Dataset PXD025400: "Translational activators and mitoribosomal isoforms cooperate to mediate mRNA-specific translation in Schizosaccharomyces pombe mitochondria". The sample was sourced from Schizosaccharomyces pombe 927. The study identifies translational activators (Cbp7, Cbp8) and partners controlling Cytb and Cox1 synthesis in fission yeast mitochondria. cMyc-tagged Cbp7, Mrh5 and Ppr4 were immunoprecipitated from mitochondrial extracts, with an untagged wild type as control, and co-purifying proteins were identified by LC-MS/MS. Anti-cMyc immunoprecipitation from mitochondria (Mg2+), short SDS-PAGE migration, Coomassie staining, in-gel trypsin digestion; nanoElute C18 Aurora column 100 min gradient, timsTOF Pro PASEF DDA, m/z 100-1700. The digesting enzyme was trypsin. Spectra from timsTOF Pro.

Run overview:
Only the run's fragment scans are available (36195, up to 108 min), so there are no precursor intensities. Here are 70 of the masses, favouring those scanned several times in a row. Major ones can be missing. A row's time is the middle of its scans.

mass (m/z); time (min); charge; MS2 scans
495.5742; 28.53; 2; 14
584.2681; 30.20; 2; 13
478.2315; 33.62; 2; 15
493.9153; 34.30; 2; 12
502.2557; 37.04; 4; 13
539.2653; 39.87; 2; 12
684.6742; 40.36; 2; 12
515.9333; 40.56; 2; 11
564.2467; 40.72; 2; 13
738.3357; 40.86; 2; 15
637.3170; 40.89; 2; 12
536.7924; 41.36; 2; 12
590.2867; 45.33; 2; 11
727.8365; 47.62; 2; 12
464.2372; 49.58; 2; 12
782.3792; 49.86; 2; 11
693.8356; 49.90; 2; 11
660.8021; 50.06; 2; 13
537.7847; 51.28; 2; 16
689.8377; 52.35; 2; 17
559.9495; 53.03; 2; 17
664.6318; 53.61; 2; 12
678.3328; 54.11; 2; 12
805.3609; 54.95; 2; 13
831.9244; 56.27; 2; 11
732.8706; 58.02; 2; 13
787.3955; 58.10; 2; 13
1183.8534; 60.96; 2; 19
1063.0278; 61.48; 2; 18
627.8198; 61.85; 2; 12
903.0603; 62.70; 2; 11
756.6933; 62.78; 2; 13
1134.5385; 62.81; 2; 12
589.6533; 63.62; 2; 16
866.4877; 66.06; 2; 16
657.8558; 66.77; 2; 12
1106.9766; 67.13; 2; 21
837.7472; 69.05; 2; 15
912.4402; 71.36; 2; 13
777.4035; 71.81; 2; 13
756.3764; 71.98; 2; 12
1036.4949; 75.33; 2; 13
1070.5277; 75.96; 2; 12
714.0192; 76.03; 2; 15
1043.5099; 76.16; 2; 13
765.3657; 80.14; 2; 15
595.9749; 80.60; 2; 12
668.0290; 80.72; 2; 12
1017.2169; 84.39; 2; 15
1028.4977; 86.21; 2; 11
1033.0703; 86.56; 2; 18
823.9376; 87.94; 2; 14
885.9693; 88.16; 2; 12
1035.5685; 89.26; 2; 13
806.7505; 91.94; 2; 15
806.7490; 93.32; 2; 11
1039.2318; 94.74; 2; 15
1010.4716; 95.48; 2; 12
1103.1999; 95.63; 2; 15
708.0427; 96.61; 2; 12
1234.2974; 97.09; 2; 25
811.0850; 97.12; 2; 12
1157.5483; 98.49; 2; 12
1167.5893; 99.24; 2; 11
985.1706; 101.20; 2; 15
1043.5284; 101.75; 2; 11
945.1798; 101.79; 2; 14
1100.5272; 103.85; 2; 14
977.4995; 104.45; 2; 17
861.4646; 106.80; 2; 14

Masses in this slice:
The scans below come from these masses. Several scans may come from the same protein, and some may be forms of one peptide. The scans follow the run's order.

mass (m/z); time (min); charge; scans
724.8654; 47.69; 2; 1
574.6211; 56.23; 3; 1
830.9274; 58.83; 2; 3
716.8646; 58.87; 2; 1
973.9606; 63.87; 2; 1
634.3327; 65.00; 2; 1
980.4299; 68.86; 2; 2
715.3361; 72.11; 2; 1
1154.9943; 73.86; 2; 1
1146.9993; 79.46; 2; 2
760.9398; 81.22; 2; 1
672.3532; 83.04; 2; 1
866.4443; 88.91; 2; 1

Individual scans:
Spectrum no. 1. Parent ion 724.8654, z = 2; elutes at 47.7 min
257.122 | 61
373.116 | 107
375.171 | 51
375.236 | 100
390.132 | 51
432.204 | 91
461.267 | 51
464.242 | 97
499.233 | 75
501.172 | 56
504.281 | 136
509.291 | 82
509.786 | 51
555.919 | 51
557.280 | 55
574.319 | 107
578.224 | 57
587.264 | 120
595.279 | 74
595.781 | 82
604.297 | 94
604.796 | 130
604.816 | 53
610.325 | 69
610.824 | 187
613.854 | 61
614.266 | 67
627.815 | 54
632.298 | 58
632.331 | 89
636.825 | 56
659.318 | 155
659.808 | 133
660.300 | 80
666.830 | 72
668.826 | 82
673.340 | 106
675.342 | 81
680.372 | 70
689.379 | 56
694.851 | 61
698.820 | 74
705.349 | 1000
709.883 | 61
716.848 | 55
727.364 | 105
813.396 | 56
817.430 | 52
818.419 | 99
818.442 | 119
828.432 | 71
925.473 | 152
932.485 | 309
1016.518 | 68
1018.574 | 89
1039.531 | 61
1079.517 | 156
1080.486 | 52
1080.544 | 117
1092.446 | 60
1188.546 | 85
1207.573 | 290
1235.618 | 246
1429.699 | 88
What each peak is: int. M[Oxidation]NL 375.171 | y3 375.236 | b4-18 499.233 | y4 504.281 | y10-18^2 595.279 | y10-17^2 595.781 | y10^2 604.297 | y10^2 isotope 604.796 | b5-17 614.266 | y11-18^2 659.318 | y11-17^2 659.808 | b6-64 680.372 | y6 705.349 | b7-18 813.396 | y7 818.442 | y8 932.485 | y9 1079.517 | y10 1207.573
Peptide call: IQQM[Oxidation]NLSNELSR (99%)
From: Heat shock factor protein (hsf1, Q02953)

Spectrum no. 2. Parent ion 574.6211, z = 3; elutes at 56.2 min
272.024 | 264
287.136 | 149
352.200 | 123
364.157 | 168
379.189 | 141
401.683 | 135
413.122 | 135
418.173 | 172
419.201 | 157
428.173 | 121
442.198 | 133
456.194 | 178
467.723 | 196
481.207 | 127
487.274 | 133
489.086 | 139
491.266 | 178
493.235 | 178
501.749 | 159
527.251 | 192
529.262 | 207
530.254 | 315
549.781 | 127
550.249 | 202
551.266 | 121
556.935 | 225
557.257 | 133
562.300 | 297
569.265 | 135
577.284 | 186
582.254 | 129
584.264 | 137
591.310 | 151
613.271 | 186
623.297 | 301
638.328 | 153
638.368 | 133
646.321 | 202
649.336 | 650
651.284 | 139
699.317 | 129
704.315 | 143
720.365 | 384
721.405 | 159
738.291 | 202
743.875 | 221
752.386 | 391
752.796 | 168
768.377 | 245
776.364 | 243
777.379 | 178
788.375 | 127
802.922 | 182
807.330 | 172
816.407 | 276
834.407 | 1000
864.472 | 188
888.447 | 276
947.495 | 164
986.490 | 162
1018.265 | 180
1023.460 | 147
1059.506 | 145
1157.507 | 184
What each peak is: y4 491.266 | b9-17^2 493.235 | b9^2 501.749 | y10-17^2 530.254 | y5 562.300 | b6 646.321 | y6 649.336 | y7 720.365 | b15^2 788.375 | y8-18 816.407 | y8 834.407 | b8 888.447 | y9 947.495 | y10-17 1059.506
Peptide call: AFSKDPELNASATWGK (99%)
From: Eukaryotic translation initiation factor 3 subunit E (int6, O94513)

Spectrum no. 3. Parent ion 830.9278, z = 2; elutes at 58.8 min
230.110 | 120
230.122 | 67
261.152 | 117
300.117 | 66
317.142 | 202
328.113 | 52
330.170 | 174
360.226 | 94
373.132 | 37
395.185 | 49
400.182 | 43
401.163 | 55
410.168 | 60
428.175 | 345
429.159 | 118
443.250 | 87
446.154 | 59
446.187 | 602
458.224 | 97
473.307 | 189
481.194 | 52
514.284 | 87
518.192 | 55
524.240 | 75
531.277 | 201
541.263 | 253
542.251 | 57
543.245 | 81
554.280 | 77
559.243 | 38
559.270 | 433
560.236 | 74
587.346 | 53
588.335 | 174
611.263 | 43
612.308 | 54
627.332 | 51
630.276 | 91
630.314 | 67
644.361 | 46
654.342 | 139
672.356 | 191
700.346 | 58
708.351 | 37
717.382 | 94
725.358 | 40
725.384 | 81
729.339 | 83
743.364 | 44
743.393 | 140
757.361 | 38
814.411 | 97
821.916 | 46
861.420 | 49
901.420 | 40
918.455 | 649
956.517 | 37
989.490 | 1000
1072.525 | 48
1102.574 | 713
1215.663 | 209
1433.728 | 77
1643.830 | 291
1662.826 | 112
What each peak is: b2 230.110 | y2 261.152 | b3-17 300.117 | b3 317.142 | y3 360.226 | b4-18 428.175 | b4-17 429.159 | int. SEIL 443.250 | int. SNED 446.154 | b4 446.187 | int. QSEI 458.224 | y4 473.307 | a5 531.277 | b5-18 541.263 | b5-17 542.251 | b5 559.270 | y5 588.335 | a6 644.361 | b6-18 654.342 | b6 672.356 | y6-17 700.346 | y6 717.382 | b7-18 725.384 | b7 743.393 | precursor-18^2 821.916 | y8-17 901.420 | y8 918.455 | y9 989.490 | y10 1102.574 | y11 1215.663
Peptide call: TQSEILASNEDLVNK (99%)
From: Endopolyphosphatase (ppn1, Q9C1W8)

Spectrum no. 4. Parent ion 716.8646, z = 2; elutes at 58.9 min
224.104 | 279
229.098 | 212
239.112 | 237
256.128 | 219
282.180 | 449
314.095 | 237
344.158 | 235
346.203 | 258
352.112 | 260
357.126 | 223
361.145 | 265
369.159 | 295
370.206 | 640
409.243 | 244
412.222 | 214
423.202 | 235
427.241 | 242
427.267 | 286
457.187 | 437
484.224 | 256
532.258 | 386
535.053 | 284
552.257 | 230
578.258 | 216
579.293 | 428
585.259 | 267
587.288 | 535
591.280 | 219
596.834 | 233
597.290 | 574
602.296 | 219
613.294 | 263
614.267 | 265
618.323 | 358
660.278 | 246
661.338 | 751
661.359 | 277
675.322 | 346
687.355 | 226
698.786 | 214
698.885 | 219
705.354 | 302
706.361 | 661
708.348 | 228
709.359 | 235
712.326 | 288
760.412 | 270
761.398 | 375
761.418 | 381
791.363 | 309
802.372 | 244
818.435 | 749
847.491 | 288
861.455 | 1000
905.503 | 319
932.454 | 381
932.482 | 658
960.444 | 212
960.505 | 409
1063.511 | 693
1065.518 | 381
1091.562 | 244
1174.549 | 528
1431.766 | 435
Relative to scan 1, this peptide measures about 16.00 Da lighter. The peaks in common include scan 1's y6, y7 and y8. Shifted by that mass: scan 1's y9 to 1063.511.
What each peak is: b3 370.206 | b4-17 484.224 | y9^2 532.258 | y10-18^2 587.288 | b5-18 597.290 | y5 618.323 | y6-18 687.355 | y6 705.354 | precursor-17^2 708.348 | y7 818.435 | y8 932.482 | y9 1063.511 | y10-17 1174.549
Peptide call: IQQMNLSNELSR (90%)
From: Heat shock factor protein (hsf1, Q02953)

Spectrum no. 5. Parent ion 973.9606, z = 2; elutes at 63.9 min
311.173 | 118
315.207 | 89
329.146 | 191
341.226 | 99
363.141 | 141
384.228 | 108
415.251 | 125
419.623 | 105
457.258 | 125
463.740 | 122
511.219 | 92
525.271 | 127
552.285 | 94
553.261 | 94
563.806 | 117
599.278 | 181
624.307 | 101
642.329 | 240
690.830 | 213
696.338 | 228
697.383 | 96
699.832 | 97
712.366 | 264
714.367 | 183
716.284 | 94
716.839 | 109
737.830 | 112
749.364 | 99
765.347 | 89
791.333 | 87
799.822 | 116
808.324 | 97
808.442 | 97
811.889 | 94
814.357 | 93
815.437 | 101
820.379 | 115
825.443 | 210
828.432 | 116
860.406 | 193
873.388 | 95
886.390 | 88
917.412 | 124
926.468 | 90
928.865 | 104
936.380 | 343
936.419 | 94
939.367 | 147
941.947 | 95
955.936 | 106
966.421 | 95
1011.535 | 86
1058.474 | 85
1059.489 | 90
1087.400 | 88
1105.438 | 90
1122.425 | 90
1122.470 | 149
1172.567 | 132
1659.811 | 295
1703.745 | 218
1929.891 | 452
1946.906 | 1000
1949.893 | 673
What each peak is: b5-18 552.285 | b5-17 553.261 | b6-17 624.307 | b7 712.366 | y12-17^2 737.830 | y6 808.324 | b8 825.443 | y15^2 917.412 | y7 936.380 | b9 1011.535 | y8-17 1105.438 | y8 1122.470 | precursor 1946.906
Peptide call: IQVDNAALWQENM[Oxidation]ENR (90%)
From: Heat shock factor protein (hsf1, Q02953)

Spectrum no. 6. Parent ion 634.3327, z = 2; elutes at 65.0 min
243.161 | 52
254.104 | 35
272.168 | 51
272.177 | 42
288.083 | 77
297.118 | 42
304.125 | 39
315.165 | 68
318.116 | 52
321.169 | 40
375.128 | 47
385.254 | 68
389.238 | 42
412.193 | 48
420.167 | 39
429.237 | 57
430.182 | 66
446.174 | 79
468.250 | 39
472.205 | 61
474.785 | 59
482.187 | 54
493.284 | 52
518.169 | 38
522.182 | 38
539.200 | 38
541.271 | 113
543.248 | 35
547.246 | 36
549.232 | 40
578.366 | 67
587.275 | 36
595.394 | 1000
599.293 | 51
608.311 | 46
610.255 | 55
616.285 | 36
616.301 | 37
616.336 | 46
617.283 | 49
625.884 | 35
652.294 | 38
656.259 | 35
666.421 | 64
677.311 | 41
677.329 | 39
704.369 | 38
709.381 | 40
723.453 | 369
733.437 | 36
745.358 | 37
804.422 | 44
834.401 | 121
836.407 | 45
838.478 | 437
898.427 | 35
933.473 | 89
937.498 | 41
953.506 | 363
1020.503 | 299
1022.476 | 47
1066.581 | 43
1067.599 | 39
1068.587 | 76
What each peak is: y2 272.168 | int. DDG 288.083 | b3 315.165 | y3 385.254 | y9-18^2 468.250 | y5-17 578.366 | y5 595.394 | b7-17 656.259 | y6 666.421 | y7 723.453 | y8 838.478 | y9 953.506 | y10 1066.581
Peptide call: NSLDDGAPLLPR (99%)
From: Uncharacterized membrane protein C3B8.06 (SPBC3B8.06, O59714)
Looks chimeric with: FVSVMDAQLEK, charge 2, m/z 633.82; its peaks: y3 389.238 | y7 834.401 | y8 933.473 | y9 1020.503

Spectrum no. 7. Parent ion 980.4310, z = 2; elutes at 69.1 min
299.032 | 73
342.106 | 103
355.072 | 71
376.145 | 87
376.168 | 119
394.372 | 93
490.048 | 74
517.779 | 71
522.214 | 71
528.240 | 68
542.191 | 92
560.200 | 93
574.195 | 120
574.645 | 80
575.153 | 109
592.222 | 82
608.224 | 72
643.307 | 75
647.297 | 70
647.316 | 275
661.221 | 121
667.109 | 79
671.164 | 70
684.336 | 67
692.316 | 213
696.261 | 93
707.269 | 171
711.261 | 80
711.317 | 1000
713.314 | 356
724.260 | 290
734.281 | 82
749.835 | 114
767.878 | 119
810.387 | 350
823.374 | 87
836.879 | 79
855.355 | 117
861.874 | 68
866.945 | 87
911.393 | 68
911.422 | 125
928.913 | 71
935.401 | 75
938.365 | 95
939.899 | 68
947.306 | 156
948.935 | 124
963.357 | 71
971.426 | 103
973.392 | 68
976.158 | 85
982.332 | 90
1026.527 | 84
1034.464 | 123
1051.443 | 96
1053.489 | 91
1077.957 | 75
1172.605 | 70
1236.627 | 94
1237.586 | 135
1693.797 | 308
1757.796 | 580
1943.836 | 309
What each peak is: b5-17 560.200 | y5-64 647.316 | y11^2 692.316 | y5 711.317 | b6 724.260 | int. PYNM[Oxidation]PD 734.281 | y6 810.387 | y7 911.422 | precursor-18^2 971.426 | y14-64 1693.797 | y14 1757.796
Peptide call: DSPYNM[Oxidation]PDLTVPEYM[Oxidation]R (90%)
From: Endopolyphosphatase (ppn1, Q9C1W8)

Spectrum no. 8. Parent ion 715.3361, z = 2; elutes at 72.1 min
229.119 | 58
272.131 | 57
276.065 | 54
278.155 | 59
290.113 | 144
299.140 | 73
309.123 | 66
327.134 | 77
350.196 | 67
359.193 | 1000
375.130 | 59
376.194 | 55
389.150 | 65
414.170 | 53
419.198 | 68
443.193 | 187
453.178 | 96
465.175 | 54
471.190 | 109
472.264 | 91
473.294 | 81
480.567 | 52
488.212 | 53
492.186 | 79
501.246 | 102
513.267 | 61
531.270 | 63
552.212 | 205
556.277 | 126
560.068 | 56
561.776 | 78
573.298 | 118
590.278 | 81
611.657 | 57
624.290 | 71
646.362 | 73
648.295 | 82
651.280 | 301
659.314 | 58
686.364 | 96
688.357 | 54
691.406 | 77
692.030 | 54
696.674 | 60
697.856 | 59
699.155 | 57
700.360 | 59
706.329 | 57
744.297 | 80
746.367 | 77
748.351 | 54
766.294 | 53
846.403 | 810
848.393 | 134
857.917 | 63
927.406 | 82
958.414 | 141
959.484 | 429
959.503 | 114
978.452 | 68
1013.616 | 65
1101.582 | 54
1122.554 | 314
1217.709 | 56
What each peak is: int. C[Carbamidomethyl]D 276.065 | b3-18 290.113 | int. YY-28 299.140 | int. YY 327.134 | y3 359.193 | int. C[Carbamidomethyl]DV 375.130 | int. LC[Carbamidomethyl]D 389.150 | a4 443.193 | b4-18 453.178 | b4 471.190 | int. YLC[Carbamidomethyl]D 552.212 | y9^2 561.776 | y6 686.364 | precursor-18^2 706.329 | b6 744.297 | y7 846.403 | b8 958.414 | y8 959.484 | y9 1122.554
Peptide call: GSYYLC[Carbamidomethyl]DVIPDK (99%)
From: Endopolyphosphatase (ppn1, Q9C1W8)

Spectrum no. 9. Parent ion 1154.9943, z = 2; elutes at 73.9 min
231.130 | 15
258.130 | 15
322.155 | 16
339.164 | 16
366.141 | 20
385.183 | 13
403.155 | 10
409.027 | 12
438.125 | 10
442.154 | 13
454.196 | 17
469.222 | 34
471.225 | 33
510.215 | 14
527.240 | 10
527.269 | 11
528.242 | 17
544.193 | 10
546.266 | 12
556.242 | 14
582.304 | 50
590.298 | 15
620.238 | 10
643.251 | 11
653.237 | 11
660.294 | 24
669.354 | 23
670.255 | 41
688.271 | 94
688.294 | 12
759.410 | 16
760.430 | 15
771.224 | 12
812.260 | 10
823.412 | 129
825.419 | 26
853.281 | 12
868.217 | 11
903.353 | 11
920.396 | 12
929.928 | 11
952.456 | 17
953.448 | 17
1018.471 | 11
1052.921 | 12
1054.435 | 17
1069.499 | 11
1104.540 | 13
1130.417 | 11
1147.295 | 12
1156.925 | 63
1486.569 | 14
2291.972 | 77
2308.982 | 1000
What each peak is: y2 322.155 | b4-17 339.164 | int. PDDN 442.154 | b5-17 454.196 | y3 469.222 | b5 471.225 | b6 528.242 | y4 582.304 | b7-18 670.255 | b7 688.271 | y7-64 759.410 | y7 823.412 | y8 952.456 | b14 1486.569 | precursor 2308.982
Peptide call: NAAVDGC[Carbamidomethyl]PDDNLDEPGSLFM[Oxidation]R (90%)
From: Endopolyphosphatase (ppn1, Q9C1W8)

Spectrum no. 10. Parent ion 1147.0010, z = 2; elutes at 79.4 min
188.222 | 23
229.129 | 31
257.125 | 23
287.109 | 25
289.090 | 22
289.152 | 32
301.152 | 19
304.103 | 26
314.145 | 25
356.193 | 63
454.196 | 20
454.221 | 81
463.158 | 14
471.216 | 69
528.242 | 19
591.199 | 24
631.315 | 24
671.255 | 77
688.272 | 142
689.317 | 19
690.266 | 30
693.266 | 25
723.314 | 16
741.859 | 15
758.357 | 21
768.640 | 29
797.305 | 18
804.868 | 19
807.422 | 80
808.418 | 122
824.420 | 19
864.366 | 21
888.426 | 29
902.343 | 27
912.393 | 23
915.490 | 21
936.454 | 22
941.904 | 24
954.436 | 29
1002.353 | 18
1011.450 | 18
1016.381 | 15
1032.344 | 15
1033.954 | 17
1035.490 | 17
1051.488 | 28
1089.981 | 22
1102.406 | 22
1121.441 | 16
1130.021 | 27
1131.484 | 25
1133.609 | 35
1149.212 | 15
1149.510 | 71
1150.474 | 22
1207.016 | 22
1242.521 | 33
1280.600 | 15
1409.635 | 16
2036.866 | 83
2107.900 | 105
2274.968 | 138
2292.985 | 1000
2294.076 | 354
Compared with scan 9, this peptide measures about 15.99 Da lighter. The peaks in common include that scan's b5, b6 and b7. Shifted by that mass: scan 9's y7 to 807.422, y8 to 936.454.
What each peak is: a3 229.129 | b3 257.125 | b4 356.193 | b5-17 454.196 | b5 471.216 | b6 528.242 | b7-17 671.255 | b7 688.272 | y7 807.422 | y8 936.454 | y9 1051.488 | y20^2 1089.981 | b12 1242.521 | y18 2036.866 | y19 2107.900 | precursor 2292.985
Peptide call: NAAVDGC[Carbamidomethyl]PDDNLDEPGSLFMR (99%)
From: Endopolyphosphatase (ppn1, Q9C1W8)

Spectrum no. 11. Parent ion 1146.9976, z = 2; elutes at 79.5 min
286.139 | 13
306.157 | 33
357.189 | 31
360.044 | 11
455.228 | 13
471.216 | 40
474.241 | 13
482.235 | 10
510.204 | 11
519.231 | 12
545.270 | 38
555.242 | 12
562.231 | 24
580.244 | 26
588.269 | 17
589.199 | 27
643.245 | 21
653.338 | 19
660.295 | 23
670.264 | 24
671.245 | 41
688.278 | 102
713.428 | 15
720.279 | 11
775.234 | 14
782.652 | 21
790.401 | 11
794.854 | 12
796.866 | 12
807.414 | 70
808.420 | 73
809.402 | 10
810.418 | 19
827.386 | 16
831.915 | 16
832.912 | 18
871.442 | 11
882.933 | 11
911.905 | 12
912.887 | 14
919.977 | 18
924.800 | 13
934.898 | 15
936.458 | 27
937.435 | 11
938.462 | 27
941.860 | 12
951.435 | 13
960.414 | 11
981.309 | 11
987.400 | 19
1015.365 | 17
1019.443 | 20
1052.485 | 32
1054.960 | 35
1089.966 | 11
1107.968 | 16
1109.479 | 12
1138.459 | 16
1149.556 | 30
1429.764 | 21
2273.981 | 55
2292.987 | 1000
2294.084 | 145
Same precursor as scan 10 and at about the same time. Shared peaks include that scan's b5, b7, y7, y8 and y20^2.
What each peak is: y2 306.157 | b5 471.216 | y5 653.338 | b7-18 670.264 | b7-17 671.245 | b7 688.278 | y14-17^2 794.854 | y7 807.414 | y7 isotope 808.420 | y8 936.458 | b10 1015.365 | y20^2 1089.966 | precursor-17^2 1138.459
Peptide call: NAAVDGC[Carbamidomethyl]PDDNLDEPGSLFMR (90%)
From: Endopolyphosphatase (ppn1, Q9C1W8)

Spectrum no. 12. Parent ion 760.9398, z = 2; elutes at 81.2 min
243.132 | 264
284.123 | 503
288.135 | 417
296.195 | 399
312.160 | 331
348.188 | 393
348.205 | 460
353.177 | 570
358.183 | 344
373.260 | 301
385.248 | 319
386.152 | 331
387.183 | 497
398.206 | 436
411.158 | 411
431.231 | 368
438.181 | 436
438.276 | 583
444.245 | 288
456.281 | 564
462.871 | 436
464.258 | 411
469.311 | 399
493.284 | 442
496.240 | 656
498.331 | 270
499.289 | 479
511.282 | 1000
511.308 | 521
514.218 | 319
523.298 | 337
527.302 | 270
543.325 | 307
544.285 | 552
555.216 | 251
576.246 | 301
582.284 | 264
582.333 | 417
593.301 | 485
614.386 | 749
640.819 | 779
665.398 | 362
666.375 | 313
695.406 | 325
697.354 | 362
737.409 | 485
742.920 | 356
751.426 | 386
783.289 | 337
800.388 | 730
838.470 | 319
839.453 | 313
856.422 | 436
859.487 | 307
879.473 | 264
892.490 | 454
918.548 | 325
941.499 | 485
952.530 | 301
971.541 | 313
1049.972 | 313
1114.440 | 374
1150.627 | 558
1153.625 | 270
What each peak is: y3 348.188 | b5-18 438.276 | y4-17 444.245 | b5 456.281 | b7-18 665.398 | b7-17 666.375 | y6 737.409 | y7 838.470
Peptide call: LAAISINTLYLSNK (90%)
From: Endopolyphosphatase (ppn1, Q9C1W8)

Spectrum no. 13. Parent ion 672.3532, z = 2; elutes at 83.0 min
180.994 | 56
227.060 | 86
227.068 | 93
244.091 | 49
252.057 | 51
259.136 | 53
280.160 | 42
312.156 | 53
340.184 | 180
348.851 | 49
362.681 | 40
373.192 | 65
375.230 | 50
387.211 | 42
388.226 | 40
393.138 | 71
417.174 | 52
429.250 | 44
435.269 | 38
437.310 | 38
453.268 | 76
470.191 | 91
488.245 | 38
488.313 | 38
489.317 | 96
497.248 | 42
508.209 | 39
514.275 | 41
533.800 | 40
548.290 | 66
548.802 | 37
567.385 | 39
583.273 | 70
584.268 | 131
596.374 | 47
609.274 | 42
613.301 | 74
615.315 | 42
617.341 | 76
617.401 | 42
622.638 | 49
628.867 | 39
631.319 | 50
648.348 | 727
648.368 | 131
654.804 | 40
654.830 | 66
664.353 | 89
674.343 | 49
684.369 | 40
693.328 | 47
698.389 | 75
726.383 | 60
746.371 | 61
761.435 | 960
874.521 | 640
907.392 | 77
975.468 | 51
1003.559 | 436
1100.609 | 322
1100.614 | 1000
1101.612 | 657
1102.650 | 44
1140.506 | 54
What each peak is: b2-17 227.068 | b2 244.091 | y2-17 259.136 | int. PEL 340.184 | int. C[Carbamidomethyl]LV 373.192 | y3 375.230 | y7-17^2 429.250 | int. PELL 453.268 | b4 470.191 | y4 488.313 | b5 583.273 | int. PELLC[Carbamidomethyl] 613.301 | y5-17 631.319 | y5 648.348 | int. PELLC[Carbamidomethyl]L 726.383 | y6 761.435 | y7 874.521 | y8 1003.559 | y9 1100.614 | y9 isotope 1101.612
Peptide call: DQPELLC[Carbamidomethyl]LVTR (99%)
From: Heat shock factor protein (hsf1, Q02953)

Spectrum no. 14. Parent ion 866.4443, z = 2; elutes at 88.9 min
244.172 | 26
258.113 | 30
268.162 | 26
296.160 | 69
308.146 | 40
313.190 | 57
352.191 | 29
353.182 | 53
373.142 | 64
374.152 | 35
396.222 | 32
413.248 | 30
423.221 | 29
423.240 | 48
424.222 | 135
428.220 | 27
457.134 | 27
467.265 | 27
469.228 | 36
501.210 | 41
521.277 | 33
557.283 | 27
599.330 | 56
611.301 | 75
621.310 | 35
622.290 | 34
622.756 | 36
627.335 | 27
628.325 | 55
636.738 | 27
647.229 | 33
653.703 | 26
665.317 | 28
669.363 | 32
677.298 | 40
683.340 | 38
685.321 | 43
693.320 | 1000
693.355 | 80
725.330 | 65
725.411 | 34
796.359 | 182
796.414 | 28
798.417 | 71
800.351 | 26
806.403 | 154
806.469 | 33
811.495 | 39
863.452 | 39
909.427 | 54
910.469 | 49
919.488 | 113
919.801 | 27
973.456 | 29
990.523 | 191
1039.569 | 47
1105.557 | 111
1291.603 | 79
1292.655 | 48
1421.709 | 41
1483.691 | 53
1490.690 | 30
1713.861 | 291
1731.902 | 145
What each peak is: b3-17 296.160 | b3 313.190 | b4-18 352.191 | b4-17 353.182 | b5-18 423.240 | b5-17 424.222 | a6 599.330 | b6 627.335 | y5 693.320 | b7-17 725.330 | b8-17 796.359 | y6 806.403 | y7 919.488 | y8 990.523 | b10 1039.569 | y9 1105.557
Peptide call: QLAGAWDALIPYEER (90%)
From: Endopolyphosphatase (ppn1, Q9C1W8)

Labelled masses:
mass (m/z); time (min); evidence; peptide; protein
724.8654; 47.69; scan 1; IQQM[Oxidation]NLSNELSR; hsf1
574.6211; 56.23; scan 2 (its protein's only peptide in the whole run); AFSKDPELNASATWGK; int6 (rests on one peptide)
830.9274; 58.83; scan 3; TQSEILASNEDLVNK; ppn1
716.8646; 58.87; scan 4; IQQMNLSNELSR; hsf1
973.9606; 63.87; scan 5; IQVDNAALWQENM[Oxidation]ENR; hsf1
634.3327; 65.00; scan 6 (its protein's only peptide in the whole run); NSLDDGAPLLPR; SPBC3B8.06 (rests on one peptide)
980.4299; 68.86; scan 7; DSPYNM[Oxidation]PDLTVPEYM[Oxidation]R; ppn1
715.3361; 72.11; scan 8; GSYYLC[Carbamidomethyl]DVIPDK; ppn1
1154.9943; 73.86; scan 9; NAAVDGC[Carbamidomethyl]PDDNLDEPGSLFM[Oxidation]R; ppn1
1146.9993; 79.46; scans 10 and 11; NAAVDGC[Carbamidomethyl]PDDNLDEPGSLFMR; ppn1
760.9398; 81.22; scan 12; LAAISINTLYLSNK; ppn1
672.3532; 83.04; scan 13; DQPELLC[Carbamidomethyl]LVTR; hsf1
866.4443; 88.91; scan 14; QLAGAWDALIPYEER; ppn1

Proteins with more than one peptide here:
- Scans 1, 4, 5 and 13: 3 peptides of Heat shock factor protein (hsf1, Q02953). These scans cover residues 143-153 and 182-209 of its 609 residues.
- Scans 3, 7, 8, 9, 10, 11, 12 and 14: 6 peptides of Endopolyphosphatase (ppn1, Q9C1W8). These scans cover residues 145-159, 194-208, 214-260 and 504-519 of its 577 residues.